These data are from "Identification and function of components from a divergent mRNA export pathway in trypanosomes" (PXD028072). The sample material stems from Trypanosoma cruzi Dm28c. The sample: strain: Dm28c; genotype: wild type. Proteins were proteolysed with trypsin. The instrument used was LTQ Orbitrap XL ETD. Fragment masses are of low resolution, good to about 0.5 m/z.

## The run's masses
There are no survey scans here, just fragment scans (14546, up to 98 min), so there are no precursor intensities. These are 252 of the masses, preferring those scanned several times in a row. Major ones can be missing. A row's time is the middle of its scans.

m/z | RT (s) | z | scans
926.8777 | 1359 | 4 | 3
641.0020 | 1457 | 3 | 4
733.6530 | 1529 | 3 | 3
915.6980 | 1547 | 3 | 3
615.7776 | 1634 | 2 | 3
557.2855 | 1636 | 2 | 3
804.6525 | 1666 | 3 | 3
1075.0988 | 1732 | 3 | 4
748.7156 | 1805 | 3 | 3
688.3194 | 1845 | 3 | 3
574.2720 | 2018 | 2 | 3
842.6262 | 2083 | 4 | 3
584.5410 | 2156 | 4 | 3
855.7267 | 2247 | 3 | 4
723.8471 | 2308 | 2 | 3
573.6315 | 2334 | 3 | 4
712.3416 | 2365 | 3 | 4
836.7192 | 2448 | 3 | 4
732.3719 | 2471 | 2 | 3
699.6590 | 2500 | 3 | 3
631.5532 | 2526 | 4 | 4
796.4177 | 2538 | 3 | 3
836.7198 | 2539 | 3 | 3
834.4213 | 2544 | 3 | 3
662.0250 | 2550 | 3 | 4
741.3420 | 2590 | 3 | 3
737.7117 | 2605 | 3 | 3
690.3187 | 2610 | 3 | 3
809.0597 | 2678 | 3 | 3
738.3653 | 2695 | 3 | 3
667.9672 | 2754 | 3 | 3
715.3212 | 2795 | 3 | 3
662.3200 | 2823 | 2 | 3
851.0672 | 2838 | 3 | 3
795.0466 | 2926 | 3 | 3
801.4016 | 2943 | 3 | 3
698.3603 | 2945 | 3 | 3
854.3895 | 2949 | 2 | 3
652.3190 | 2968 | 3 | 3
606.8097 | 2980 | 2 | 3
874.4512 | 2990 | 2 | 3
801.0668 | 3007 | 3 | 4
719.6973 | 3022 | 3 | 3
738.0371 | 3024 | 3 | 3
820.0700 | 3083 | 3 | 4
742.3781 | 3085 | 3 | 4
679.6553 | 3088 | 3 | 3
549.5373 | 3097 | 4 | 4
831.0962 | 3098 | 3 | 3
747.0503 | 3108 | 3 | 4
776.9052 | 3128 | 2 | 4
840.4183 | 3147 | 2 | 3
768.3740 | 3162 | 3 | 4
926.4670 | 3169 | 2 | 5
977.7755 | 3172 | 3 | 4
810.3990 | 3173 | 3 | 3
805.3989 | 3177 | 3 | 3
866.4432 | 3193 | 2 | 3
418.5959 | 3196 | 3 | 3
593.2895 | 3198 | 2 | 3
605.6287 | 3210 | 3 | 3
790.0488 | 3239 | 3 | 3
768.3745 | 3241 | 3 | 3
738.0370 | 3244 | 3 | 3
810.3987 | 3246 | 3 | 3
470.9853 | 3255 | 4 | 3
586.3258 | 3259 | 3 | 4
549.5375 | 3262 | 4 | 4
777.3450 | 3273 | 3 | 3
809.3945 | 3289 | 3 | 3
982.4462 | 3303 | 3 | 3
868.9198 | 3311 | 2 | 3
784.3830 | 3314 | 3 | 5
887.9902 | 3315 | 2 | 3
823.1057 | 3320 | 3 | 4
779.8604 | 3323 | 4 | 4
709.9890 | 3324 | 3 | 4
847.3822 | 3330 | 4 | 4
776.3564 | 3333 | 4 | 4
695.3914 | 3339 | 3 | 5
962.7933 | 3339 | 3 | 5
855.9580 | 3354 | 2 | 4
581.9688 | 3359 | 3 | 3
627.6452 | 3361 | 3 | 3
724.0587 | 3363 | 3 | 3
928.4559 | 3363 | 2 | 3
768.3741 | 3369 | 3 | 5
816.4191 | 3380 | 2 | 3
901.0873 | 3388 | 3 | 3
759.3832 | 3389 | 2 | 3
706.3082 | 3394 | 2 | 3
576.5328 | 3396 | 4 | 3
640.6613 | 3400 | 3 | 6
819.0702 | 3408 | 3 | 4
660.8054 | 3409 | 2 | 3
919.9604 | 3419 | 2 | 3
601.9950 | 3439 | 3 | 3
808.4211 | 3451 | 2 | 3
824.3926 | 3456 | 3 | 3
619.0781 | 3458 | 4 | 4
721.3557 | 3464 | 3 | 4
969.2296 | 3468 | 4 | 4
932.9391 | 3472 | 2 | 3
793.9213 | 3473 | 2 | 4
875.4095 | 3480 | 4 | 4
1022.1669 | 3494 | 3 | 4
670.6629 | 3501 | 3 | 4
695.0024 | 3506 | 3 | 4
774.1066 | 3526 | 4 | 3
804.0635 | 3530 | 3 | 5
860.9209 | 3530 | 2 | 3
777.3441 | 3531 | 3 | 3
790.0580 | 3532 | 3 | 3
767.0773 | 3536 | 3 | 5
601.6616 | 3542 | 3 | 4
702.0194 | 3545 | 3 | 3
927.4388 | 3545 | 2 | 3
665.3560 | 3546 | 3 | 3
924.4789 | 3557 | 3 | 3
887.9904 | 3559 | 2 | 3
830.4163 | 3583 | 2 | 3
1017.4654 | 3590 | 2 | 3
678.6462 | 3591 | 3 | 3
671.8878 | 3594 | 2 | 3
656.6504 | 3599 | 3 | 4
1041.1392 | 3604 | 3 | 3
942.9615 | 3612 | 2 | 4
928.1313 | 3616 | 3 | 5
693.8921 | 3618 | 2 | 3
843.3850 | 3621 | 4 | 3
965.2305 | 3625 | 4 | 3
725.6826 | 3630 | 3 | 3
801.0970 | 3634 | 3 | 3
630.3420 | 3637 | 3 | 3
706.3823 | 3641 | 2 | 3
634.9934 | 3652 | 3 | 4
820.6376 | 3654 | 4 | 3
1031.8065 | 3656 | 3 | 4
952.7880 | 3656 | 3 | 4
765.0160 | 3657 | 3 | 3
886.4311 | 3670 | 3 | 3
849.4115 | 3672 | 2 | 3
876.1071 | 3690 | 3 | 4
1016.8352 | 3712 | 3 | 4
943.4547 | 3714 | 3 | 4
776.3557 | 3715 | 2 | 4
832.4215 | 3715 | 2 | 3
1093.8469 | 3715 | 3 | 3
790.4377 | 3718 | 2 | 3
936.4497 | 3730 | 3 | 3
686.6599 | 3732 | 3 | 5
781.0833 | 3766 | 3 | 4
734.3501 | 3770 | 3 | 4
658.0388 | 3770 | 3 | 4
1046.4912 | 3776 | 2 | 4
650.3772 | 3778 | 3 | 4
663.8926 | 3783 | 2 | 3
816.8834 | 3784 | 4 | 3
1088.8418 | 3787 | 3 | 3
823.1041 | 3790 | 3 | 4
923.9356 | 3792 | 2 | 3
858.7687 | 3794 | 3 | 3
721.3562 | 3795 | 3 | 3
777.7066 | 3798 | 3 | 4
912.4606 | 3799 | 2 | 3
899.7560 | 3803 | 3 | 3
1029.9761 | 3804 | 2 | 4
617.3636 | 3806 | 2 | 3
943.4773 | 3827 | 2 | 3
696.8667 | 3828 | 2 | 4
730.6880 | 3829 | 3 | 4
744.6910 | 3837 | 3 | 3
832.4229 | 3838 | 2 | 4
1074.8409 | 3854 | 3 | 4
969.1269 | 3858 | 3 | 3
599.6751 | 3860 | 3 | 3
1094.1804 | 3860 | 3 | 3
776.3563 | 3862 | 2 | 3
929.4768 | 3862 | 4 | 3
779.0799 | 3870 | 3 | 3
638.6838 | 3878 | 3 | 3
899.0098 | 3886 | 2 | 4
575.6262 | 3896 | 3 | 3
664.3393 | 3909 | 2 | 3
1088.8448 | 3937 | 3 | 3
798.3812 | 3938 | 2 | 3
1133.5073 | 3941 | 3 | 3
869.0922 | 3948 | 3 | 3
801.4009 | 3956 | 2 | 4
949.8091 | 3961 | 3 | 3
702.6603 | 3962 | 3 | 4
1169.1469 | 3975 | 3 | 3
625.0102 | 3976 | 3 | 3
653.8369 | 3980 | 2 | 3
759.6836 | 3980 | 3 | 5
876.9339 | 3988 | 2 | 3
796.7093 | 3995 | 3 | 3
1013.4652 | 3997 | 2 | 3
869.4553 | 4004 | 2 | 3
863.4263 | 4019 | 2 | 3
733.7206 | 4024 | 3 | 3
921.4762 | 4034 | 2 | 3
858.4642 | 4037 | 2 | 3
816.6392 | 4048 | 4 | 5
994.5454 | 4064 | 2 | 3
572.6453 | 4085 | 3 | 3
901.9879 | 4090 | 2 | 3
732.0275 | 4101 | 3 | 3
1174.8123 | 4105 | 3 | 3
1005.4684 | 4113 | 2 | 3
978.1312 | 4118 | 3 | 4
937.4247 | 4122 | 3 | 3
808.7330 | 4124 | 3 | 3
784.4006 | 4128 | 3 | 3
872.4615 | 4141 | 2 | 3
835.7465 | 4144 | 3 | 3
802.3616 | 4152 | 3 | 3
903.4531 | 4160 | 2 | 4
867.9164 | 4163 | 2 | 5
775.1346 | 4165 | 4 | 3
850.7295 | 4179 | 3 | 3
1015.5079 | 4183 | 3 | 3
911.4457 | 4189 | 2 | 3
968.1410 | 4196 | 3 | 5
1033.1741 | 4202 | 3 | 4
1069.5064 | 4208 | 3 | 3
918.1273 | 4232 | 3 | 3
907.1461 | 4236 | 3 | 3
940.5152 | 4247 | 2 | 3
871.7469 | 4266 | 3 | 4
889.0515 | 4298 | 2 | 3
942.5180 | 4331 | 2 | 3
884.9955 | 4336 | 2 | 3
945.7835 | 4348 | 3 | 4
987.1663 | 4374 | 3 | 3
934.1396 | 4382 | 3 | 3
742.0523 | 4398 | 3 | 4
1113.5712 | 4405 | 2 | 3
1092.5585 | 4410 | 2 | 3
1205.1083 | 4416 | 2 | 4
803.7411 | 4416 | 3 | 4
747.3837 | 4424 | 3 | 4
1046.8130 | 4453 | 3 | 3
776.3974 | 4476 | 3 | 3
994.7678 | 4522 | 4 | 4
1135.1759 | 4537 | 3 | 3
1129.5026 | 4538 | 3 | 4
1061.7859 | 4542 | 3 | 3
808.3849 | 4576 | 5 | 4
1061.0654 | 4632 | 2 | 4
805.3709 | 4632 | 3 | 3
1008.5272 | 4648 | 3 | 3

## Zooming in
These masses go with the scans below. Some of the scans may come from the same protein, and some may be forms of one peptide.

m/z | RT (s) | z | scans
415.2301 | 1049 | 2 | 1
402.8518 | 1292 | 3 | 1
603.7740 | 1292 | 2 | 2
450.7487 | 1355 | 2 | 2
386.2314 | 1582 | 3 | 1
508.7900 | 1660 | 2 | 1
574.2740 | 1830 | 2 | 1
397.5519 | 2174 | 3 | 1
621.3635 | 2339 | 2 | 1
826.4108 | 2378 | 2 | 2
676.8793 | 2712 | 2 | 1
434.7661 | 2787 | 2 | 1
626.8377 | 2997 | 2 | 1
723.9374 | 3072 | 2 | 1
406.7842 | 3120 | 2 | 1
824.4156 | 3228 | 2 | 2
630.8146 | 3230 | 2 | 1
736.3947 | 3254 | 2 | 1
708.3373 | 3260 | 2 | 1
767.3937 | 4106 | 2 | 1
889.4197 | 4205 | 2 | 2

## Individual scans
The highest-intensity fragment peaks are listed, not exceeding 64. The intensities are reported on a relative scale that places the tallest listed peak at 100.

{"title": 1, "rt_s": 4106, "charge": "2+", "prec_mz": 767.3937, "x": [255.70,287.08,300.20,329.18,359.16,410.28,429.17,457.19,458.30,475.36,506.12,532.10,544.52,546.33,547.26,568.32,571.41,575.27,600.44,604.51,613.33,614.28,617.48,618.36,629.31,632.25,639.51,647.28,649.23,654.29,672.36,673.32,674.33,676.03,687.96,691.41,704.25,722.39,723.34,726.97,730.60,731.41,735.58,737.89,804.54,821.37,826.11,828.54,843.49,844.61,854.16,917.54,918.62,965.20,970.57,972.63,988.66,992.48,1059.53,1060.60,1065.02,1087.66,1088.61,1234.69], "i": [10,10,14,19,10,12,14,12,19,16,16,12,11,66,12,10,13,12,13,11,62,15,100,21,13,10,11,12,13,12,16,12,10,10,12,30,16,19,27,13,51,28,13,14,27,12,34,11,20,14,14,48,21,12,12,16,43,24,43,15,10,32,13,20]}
Interpretation: DALFDELLAAQEAK
Assignment confidence: 0.99
Lower-ranked matches: nothing close
Protein: threonine--tRNA ligase (TCDM_08438, V5ASA0)
Ions assigned:
- 475.36: y4
- 546.33: y5
- 617.48: y6
- 730.60: y7
- 843.49: y8
- 972.63: y9
- 1087.66: y10
- 1234.69: y11
- 300.20: b3
- 691.41: b6
- 804.54: b7
- 917.54: b8
- 988.66: b9
- 1059.53: b10
- 329.18: y3-H2O
- 458.30: y4-NH3
- 600.44: y6-NH3
- 429.17: b4-H2O
- 970.57: b9-H2O
- 544.52: y10(2+) or b5-H2O
- 547.26: y5 M+1
- 618.36: y6 M+1
- 731.41: y7 M+1
- 918.62: b8 M+1
- 1060.60: b10 M+1
- 1088.61: y10 M+1

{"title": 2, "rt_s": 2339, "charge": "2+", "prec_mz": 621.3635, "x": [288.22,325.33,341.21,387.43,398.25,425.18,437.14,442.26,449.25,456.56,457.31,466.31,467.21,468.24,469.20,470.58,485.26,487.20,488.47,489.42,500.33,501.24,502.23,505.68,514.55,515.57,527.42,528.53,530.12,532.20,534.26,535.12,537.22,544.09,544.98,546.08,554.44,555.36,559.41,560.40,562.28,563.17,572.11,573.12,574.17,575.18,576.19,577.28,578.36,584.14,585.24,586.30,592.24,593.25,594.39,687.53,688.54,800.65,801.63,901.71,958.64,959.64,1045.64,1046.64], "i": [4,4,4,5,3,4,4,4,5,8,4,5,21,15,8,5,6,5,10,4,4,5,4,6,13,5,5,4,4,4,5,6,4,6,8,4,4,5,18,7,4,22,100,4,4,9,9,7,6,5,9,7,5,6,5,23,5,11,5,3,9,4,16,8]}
Interpretation: VPSGTLQATVIR
Assignment confidence: 0.99
Lower-ranked matches: nothing close
Protein: Tricarboxylate carrier (TCDM_06214, V5BCG0)
Ions assigned:
- 288.22: y2
- 387.43: y3
- 488.47: y4
- 559.41: y5
- 687.53: y6
- 800.65: y7
- 901.71: y8
- 958.64: y9
- 1045.64: y10
- 572.11: y11(2+)
- 341.21: b4
- 442.26: b5
- 555.36: b6
- 514.55: y10-H2O(2+)
- 527.42: a6
- 489.42: y4 M+1
- 560.40: y5 M+1
- 688.54: y6 M+1
- 801.63: y7 M+1
- 959.64: y9 M+1
- 1046.64: y10 M+1

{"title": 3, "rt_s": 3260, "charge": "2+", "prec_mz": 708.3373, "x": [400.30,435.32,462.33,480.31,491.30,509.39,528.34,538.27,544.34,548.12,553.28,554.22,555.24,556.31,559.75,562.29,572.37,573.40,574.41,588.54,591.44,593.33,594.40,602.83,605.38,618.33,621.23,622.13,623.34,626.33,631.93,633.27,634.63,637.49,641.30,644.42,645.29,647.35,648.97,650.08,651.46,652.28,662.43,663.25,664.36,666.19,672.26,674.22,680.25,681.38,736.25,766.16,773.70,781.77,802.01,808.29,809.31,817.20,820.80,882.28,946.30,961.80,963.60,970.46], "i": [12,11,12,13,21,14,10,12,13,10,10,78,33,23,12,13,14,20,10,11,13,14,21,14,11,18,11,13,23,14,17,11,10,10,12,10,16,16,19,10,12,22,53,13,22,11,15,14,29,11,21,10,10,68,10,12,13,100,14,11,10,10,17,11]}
Interpretation: no reliable match

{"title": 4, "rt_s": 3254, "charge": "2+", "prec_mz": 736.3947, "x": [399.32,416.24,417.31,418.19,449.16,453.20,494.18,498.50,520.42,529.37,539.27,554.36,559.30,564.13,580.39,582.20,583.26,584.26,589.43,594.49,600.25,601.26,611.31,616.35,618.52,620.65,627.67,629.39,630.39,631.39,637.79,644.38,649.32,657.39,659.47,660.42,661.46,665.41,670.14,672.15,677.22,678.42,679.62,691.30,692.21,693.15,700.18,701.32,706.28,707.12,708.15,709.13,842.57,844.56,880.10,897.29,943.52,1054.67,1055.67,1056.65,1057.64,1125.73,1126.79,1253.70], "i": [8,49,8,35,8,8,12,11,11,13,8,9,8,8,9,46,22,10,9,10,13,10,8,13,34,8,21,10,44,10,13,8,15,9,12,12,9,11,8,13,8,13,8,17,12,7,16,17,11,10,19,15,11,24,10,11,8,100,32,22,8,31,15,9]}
Interpretation: SMQAPITITLPDGK
Assignment confidence: 0.99
Lower-ranked matches: nothing close
Protein: threonine--tRNA ligase (TCDM_08438, V5ASA0)
Ions assigned:
- 416.24: y4
- 529.37: y5
- 630.39: y6
- 844.56: y8
- 1054.67: y10
- 1125.73: y11
- 1253.70: y12
- 418.19: b4
- 842.57: b8
- 943.52: b9
- 618.52: y12-H2O(2+)
- 611.31: b6-NH3
- 417.31: y4 M+1
- 631.39: y6 M+1
- 1055.67: y10 M+1
- 1126.79: y11 M+1

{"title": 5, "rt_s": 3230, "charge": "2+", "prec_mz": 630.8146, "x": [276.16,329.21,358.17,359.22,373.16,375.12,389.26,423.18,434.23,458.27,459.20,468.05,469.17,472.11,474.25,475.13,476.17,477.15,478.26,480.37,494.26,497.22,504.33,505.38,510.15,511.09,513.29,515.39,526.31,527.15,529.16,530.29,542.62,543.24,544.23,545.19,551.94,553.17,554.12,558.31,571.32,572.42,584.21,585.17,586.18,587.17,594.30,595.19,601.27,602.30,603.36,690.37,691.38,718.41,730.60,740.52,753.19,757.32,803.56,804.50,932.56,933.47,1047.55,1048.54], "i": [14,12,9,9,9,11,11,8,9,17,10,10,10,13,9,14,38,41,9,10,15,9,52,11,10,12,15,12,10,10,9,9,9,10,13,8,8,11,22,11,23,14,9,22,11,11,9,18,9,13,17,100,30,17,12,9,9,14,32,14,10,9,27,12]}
Interpretation: VNDELWDLTR
Assignment confidence: 0.99
Lower-ranked matches: nothing close
Protein: threonine--tRNA ligase (TCDM_08438, V5ASA0)
Ions assigned:
- 276.16: y2
- 389.26: y3
- 504.33: y4
- 690.37: y5
- 803.56: y6
- 932.56: y7
- 1047.55: y8
- 329.21: b3
- 458.27: b4
- 571.32: b5
- 757.32: b6
- 505.38: y4 M+1
- 691.38: y5 M+1
- 804.50: y6 M+1
- 1048.54: y8 M+1

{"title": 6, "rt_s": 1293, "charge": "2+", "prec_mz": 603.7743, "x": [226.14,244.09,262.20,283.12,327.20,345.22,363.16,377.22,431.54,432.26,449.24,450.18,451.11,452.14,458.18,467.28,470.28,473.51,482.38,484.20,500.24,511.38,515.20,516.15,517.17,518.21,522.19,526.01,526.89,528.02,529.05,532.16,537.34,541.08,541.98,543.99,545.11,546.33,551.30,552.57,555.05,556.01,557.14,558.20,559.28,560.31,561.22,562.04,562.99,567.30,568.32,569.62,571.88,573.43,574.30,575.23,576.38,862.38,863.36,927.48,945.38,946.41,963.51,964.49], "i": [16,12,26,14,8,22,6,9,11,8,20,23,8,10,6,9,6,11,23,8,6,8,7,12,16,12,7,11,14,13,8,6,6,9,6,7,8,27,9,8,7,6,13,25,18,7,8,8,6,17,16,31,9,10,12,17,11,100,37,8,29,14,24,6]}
Interpretation: DKTPC[Carbamidomethyl]LDDSR
Assignment confidence: 0.99
Lower-ranked matches: nothing close
Protein: Putative hexose transporter (C4B63_14g28, A0A2V2VNH1)
Ions assigned:
- 262.20: y2
- 377.22: y3
- 862.38: y7
- 963.51: y8
- 482.38: y8(2+)
- 546.33: y9(2+)
- 244.09: b2
- 345.22: b3
- 945.38: b8
- 537.34: y9-H2O(2+)
- 226.14: b2-H2O
- 327.20: b3-H2O
- 927.48: b8-H2O
- 574.30: a5
- 863.36: y7 M+1
- 964.49: y8 M+1

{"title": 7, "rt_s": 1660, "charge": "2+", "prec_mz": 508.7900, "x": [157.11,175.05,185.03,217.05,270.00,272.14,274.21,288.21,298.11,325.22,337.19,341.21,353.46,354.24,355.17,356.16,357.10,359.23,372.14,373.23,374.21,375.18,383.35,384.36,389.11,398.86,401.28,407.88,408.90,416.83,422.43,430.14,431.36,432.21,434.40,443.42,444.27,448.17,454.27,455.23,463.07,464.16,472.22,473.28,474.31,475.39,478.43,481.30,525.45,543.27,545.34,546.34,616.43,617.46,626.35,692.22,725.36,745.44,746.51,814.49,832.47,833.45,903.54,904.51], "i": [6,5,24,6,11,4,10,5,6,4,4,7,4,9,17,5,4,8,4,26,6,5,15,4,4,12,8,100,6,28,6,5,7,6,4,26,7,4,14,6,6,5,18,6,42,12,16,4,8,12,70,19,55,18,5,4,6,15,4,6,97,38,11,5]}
Interpretation: IASEAATVVR
Assignment confidence: 0.99
Lower-ranked matches: nothing close
Protein: Histone H2B (C4B63_303g7, A0A2V2UH81)
Ions assigned:
- 175.05: y1
- 274.21: y2
- 474.31: y4
- 545.34: y5
- 616.43: y6
- 745.44: y7
- 832.47: y8
- 416.83: y8(2+)
- 903.54: y9
- 185.03: b2
- 272.14: b3
- 401.28: b4
- 472.22: b5
- 543.27: b6
- 355.17: y3-H2O
- 407.88: y8-H2O(2+)
- 443.42: y9-H2O(2+)
- 383.35: b4-H2O
- 454.27: b5-H2O
- 626.35: b7-H2O
- 725.36: b8-H2O
- 373.23: y3 or a4
- 384.36: b4-H2O M+1
- 455.23: b5-H2O M+1
- 473.28: b5 M+1
- 475.39: y4 M+1
- 546.34: y5 M+1
- 617.46: y6 M+1
- 746.51: y7 M+1
- 833.45: y8 M+1
- 904.51: y9 M+1

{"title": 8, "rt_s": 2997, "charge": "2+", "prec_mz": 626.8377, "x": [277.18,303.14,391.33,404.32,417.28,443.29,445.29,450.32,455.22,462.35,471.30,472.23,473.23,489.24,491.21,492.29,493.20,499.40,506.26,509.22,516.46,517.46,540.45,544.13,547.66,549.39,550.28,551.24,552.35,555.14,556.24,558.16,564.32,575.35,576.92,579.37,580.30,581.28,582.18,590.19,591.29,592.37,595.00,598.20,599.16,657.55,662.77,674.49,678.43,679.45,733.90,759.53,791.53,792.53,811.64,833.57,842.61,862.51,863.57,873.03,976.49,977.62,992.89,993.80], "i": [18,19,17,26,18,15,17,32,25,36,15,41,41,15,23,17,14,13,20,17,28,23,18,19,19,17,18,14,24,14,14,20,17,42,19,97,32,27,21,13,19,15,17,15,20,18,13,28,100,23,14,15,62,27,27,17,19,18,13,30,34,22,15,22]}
Interpretation: IYNALVEFQR
Assignment confidence: 0.99
Lower-ranked matches: nothing close
Protein: threonine--tRNA ligase (TCDM_08438, V5ASA0)
Ions assigned:
- 303.14: y2
- 450.32: y3
- 579.37: y4
- 678.43: y5
- 791.53: y6
- 862.51: y7
- 976.49: y8
- 277.18: b2
- 391.33: b3
- 462.35: b4
- 575.35: b5
- 674.49: b6
- 445.29: b4-NH3
- 580.30: y4 M+1
- 679.45: y5 M+1
- 792.53: y6 M+1
- 977.62: y8 M+1

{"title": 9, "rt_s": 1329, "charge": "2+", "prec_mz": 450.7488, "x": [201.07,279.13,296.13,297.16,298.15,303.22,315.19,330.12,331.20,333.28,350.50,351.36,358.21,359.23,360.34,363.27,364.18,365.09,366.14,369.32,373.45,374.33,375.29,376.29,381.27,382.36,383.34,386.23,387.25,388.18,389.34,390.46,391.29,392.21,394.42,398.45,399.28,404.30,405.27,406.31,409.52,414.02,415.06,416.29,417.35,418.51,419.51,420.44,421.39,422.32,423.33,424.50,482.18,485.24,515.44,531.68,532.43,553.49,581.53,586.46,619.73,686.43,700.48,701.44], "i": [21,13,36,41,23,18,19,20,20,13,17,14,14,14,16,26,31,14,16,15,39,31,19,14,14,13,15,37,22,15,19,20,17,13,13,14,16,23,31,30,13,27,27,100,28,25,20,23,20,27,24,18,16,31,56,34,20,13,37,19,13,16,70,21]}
Interpretation: AENAVLQR
Assignment confidence: 0.99
Lower-ranked matches: nothing close
Protein: threonine--tRNA ligase (TCDM_08438, V5ASA0)
Ions assigned:
- 303.22: y2
- 416.29: y3
- 515.44: y4
- 586.46: y5
- 700.48: y6
- 201.07: b2
- 315.19: b3
- 386.23: b4
- 485.24: b5
- 399.28: y3-NH3
- 297.16: b3-H2O
- 417.35: y3 M+1
- 701.44: y6 M+1

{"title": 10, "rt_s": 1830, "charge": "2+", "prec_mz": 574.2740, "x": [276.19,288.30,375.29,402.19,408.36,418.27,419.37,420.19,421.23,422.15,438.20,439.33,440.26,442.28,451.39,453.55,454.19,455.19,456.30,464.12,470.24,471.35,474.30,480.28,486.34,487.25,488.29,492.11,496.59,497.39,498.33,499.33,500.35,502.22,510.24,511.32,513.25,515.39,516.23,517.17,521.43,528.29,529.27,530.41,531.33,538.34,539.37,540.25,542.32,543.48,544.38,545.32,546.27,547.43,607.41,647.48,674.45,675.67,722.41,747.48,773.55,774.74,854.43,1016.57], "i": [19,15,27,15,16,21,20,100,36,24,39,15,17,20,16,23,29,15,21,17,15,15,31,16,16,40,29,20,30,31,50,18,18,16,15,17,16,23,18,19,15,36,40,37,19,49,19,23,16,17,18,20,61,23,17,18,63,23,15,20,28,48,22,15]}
Interpretation: MDQVQEEIR
Assignment confidence: 0.99
Lower-ranked matches: nothing close
Protein: threonine--tRNA ligase (TCDM_08438, V5ASA0)
Ions assigned:
- 288.30: y2
- 546.27: y4
- 674.45: y5
- 773.55: y6
- 451.39: y7(2+)
- 1016.57: y8
- 375.29: b3
- 474.30: b4
- 456.30: b4-H2O
- 547.43: y4 M+1

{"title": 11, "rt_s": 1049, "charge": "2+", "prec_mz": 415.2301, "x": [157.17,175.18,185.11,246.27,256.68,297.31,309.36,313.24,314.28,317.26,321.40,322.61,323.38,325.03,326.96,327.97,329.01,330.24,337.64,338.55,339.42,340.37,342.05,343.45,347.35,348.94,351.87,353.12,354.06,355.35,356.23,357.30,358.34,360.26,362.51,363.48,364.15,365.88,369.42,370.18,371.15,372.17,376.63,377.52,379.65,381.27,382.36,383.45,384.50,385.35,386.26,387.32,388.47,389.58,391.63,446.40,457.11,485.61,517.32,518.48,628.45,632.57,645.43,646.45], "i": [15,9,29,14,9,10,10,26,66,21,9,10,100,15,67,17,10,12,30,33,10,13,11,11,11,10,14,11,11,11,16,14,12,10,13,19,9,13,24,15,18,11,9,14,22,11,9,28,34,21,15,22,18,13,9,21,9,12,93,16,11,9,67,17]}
Interpretation: ALQAEAAR
Assignment confidence: 0.99
Lower-ranked matches: nothing close
Protein: threonine--tRNA ligase (TCDM_08438, V5ASA0)
Ions assigned:
- 175.18: y1
- 246.27: y2
- 317.26: y3
- 517.32: y5
- 645.43: y6
- 323.38: y6(2+)
- 185.11: b2
- 313.24: b3
- 157.17: a2 or y1-H2O
- 518.48: y5 M+1
- 646.45: y6 M+1

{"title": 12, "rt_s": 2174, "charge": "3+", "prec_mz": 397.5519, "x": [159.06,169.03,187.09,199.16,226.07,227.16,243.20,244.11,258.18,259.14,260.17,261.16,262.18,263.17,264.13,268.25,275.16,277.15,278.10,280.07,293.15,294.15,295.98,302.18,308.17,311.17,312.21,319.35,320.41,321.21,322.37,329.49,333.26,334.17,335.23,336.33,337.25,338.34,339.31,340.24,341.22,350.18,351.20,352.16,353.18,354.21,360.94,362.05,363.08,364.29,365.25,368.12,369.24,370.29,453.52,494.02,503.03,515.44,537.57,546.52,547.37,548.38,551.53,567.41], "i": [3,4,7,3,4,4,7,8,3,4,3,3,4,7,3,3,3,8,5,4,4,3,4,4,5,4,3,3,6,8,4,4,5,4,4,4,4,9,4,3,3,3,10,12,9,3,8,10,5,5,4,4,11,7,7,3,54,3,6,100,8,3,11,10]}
Interpretation: VSVDDKTLWK
Assignment confidence: 0.98
Lower-ranked matches: nothing close
Protein: Tricarboxylate carrier (TCDM_06214, V5BCG0)
Ions assigned:
- 333.26: y2
- 338.34: y5(2+)
- 503.03: y8(2+)
- 546.52: y9(2+)
- 187.09: b2

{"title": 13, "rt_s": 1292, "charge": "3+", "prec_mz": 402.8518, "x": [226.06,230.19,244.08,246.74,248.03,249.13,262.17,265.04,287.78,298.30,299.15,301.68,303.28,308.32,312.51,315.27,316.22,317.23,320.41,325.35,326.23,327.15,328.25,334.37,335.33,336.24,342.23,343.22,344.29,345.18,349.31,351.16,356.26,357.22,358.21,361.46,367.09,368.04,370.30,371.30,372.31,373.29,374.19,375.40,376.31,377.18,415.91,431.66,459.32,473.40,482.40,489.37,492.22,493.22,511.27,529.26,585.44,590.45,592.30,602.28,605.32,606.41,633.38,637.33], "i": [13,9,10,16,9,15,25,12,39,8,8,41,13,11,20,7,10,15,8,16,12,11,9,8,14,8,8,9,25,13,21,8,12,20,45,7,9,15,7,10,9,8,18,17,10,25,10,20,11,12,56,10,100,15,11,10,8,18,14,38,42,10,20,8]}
Same neutral mass as scan 6, in a different charge state and at about the same time. Recurring here: scan 6's y2, y3 and y8(2+).
Interpretation: DKTPC[Carbamidomethyl]LDDSR
Assignment confidence: 0.99
Lower-ranked matches: nothing close
Protein: Putative hexose transporter (C4B63_14g28, A0A2V2VNH1)
Ions assigned:
- 262.17: y2
- 377.18: y3
- 492.22: y4
- 605.32: y5
- 303.28: y5(2+)
- 431.66: y7(2+)
- 482.40: y8(2+)
- 602.28: b5
- 301.68: b5(2+)
- 358.21: b6(2+)
- 415.91: b7(2+)
- 317.23: a3
- 473.40: b8(2+) or y8-H2O(2+)
- 493.22: y4 M+1
- 606.41: y5 M+1

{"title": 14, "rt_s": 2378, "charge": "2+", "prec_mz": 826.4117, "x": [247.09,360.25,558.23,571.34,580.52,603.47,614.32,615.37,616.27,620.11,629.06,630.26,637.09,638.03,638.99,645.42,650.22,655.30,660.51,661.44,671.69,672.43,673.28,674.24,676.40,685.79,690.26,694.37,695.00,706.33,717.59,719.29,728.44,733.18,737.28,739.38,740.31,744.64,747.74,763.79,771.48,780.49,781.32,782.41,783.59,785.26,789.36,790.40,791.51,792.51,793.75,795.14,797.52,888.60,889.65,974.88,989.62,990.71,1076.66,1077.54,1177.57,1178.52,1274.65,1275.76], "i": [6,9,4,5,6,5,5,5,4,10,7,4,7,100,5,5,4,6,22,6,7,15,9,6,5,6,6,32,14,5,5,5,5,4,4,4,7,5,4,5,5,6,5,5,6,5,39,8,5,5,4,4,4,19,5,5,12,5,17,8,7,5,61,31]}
Interpretation: YTLPTSTVEGGAGAEAK
Assignment confidence: 0.99
Lower-ranked matches: nothing close
Protein: threonine--tRNA ligase (TCDM_08438, V5ASA0)
Ions assigned:
- 603.47: y7
- 660.51: y8
- 789.36: y9
- 888.60: y10
- 989.62: y11
- 1076.66: y12
- 1274.65: y14
- 638.03: y14(2+)
- 694.37: y15(2+)
- 771.48: y9-H2O
- 247.09: b2-H2O
- 360.25: b3-H2O
- 558.23: b5-H2O
- 645.42: b6-H2O
- 661.44: y8 M+1
- 790.40: y9 M+1
- 889.65: y10 M+1
- 990.71: y11 M+1
- 1077.54: y12 M+1
- 1275.76: y14 M+1

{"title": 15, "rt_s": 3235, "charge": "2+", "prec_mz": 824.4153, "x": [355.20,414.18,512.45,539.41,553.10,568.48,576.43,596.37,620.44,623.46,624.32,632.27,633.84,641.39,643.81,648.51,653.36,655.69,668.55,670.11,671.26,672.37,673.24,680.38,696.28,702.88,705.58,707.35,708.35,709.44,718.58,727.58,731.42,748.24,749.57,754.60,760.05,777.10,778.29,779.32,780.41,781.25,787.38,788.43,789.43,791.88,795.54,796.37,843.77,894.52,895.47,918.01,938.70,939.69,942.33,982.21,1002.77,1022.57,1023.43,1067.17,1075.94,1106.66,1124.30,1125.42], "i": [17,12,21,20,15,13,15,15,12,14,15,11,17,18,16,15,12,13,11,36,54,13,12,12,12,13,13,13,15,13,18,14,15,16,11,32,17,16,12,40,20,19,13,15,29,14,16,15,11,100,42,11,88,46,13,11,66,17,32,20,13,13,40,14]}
Interpretation: unknown

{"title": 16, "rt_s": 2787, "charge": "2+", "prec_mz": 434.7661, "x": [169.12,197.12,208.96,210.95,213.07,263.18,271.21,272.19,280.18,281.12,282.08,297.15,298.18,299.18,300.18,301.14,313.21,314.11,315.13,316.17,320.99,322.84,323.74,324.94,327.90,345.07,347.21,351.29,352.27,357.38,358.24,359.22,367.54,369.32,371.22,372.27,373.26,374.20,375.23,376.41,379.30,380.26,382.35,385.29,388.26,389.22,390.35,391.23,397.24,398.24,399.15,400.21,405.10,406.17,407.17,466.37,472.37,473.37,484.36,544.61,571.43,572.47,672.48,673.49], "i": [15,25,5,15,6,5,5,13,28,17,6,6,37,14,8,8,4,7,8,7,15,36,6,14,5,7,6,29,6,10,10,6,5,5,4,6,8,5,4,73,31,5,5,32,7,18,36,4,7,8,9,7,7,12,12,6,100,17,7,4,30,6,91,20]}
Interpretation: SSPLIVPR
Assignment confidence: 0.45
Lower-ranked matches: none of these (confidence 0.55)
Protein: Leishmanolysin-like peptidase (TCDM_04154, V5BLT3), if the peptide is right
Ions assigned:
- 371.22: y3
- 484.36: y4
- 385.29: b4
- 272.19: b3 or y2

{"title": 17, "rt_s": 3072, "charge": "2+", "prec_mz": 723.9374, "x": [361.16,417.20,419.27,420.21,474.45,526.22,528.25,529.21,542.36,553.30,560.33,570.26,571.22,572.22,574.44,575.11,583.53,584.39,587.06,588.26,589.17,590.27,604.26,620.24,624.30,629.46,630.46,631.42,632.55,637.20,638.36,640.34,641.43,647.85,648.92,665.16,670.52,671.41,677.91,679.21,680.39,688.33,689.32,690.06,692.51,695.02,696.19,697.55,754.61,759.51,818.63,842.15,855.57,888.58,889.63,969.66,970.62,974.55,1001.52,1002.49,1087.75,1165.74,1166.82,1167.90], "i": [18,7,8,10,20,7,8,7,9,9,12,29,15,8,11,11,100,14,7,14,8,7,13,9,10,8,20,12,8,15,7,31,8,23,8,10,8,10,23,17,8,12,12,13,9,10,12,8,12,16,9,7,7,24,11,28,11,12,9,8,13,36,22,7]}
Interpretation: APLPVNTNPAILVK
Assignment confidence: 0.85
Lower-ranked matches: none of these (confidence 0.15)
Protein: Carnitine/choline acetyltransferase (TCDM_04302, V5BH74)
Ions assigned:
- 640.34: y6
- 754.61: y7
- 855.57: y8
- 969.66: y9
- 1165.74: y11
- 583.53: y11(2+)
- 361.16: b4-H2O
- 574.44: b6-H2O
- 641.43: y6 M+1
- 970.62: y9 M+1
- 1166.82: y11 M+1

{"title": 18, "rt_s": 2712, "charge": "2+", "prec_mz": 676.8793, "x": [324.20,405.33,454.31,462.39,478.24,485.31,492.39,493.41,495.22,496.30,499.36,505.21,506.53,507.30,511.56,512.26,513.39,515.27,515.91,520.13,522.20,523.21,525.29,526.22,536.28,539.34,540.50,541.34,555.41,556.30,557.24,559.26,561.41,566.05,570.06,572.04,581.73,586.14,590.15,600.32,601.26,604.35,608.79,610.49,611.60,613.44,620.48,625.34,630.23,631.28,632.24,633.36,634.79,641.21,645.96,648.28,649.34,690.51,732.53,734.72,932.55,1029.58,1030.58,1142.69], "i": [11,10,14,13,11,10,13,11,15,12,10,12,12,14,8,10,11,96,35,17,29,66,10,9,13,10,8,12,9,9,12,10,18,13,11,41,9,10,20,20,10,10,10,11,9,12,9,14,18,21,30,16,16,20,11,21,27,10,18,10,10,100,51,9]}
Interpretation: LPIPSIQQTAER
Assignment confidence: 0.75
Lower-ranked matches: none of these (confidence 0.25)
Protein: Carnitine/choline acetyltransferase (TCDM_04302, V5BH74), if the peptide is right
Ions assigned:
- 604.35: y5
- 932.55: y8
- 1029.58: y9
- 515.27: y9(2+)
- 1142.69: y10
- 572.04: y10(2+)
- 620.48: y11(2+)
- 324.20: b3
- 732.53: y6 or b7-NH3
- 1030.58: y9 M+1

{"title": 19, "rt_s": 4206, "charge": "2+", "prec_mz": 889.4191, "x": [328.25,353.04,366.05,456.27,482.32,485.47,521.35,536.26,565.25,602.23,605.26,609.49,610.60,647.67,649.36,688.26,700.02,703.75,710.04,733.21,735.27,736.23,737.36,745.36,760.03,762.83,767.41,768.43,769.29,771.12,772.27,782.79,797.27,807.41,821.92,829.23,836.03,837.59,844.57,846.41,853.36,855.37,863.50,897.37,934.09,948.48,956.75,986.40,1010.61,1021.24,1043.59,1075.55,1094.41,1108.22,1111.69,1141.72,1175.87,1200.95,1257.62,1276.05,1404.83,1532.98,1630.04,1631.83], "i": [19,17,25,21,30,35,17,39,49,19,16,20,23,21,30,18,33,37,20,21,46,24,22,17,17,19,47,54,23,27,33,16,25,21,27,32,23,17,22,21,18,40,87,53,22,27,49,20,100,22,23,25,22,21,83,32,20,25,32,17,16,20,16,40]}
Interpretation: [Gln->pyro-Glu]-QPDETLTFC[Carbamidomethyl]SLENLK
Assignment confidence: 0.99
Lower-ranked matches: nothing close
Protein: Putative hexose transporter (C4B63_14g28, A0A2V2VNH1)
Ions assigned:
- 863.50: y7
- 1010.61: y8
- 1111.69: y9
- 768.43: b7
- 1075.55: b9
- 1404.83: b12
- 1631.83: b14
- 536.26: b5-H2O
- 649.36: b6-H2O
- 1257.62: b11-H2O
- 769.29: b7 M+1

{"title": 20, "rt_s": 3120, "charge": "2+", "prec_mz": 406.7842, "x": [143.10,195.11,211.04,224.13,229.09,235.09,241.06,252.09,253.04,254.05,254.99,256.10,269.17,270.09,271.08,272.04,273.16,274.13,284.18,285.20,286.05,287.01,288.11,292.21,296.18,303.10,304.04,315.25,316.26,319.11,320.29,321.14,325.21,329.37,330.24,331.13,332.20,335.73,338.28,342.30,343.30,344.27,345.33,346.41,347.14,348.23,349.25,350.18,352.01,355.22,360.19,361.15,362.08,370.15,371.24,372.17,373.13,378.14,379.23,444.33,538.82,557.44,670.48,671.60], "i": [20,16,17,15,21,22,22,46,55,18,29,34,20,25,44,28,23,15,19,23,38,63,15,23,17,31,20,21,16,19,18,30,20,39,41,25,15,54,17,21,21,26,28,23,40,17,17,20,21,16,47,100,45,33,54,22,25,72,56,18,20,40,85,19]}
Interpretation: AALLALIK
Assignment confidence: 0.90
Lower-ranked matches: nothing close
Protein: Carnitine/choline acetyltransferase (TCDM_04302, V5BH74)
Ions assigned:
- 373.13: y3
- 444.33: y4
- 557.44: y5
- 670.48: y6
- 335.73: y6(2+)
- 371.24: y7(2+)
- 143.10: b2
- 256.10: b3
- 355.22: y3-H2O
- 671.60: y6 M+1

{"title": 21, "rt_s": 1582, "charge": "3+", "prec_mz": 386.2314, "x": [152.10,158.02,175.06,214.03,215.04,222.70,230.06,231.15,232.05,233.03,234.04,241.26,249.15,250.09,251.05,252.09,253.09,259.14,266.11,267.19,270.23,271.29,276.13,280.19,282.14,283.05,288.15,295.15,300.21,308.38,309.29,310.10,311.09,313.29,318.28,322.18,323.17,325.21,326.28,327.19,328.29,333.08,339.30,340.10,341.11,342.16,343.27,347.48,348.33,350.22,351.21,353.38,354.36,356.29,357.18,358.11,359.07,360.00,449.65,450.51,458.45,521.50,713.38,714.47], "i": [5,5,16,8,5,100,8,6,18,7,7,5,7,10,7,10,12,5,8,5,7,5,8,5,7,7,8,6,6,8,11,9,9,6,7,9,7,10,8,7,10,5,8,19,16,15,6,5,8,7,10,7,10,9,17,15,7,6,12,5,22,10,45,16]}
Interpretation: unidentified

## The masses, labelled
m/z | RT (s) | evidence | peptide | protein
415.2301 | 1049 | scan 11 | ALQAEAAR | threonine--tRNA ligase (V5ASA0)
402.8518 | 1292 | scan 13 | DKTPC[Carbamidomethyl]LDDSR | Putative hexose transporter (A0A2V2VNH1)
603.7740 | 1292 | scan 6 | DKTPC[Carbamidomethyl]LDDSR | Putative hexose transporter (A0A2V2VNH1)
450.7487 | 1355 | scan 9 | AENAVLQR | threonine--tRNA ligase (V5ASA0)
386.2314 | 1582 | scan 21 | unlabelled | -
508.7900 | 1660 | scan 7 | IASEAATVVR | Histone H2B (A0A2V2UH81)
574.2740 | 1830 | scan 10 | MDQVQEEIR | threonine--tRNA ligase (V5ASA0)
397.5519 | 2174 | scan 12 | VSVDDKTLWK | Tricarboxylate carrier (V5BCG0)
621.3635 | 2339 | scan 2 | VPSGTLQATVIR | Tricarboxylate carrier (V5BCG0)
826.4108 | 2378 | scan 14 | YTLPTSTVEGGAGAEAK | threonine--tRNA ligase (V5ASA0)
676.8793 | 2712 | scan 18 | LPIPSIQQTAER (uncertain) | Carnitine/choline acetyltransferase (V5BH74), if the peptide is right
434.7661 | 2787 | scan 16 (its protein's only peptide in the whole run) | SSPLIVPR (only a guess) | Leishmanolysin-like peptidase (V5BLT3), if the peptide is right (rests on one peptide)
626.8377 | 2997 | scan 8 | IYNALVEFQR | threonine--tRNA ligase (V5ASA0)
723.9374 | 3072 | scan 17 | APLPVNTNPAILVK | Carnitine/choline acetyltransferase (V5BH74)
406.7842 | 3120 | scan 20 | AALLALIK | Carnitine/choline acetyltransferase (V5BH74)
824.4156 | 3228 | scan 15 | unlabelled | -
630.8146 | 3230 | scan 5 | VNDELWDLTR | threonine--tRNA ligase (V5ASA0)
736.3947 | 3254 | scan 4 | SMQAPITITLPDGK | threonine--tRNA ligase (V5ASA0)
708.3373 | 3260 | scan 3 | unlabelled | -
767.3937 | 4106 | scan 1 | DALFDELLAAQEAK | threonine--tRNA ligase (V5ASA0)
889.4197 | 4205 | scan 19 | [Gln->pyro-Glu]-QPDETLTFC[Carbamidomethyl]SLENLK | Putative hexose transporter (A0A2V2VNH1)

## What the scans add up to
- Scans 1, 4, 5, 8, 9, 10, 11 and 14: 8 peptides of threonine--tRNA ligase (TCDM_08438, V5ASA0). These scans cover residues 42-55, 58-71, 102-111, 270-277, 294-301, 333-342, 450-458 and 616-632 of its 816 residues.
- Scans 2 and 12: 2 peptides of Tricarboxylate carrier (TCDM_06214, V5BCG0). These scans cover residues 58-67 and 170-181 of its 327 residues.
- Scans 6, 13 and 19: 2 peptides of Putative hexose transporter (C4B63_14g28, A0A2V2VNH1). These scans cover residues 15-29 and 101-110 of its 544 residues.
- Scans 17 and 20: 2 peptides of Carnitine/choline acetyltransferase (TCDM_04302, V5BH74). These scans cover residues 97-110 and 476-483 of its 610 residues. Scan 18 may belong here too.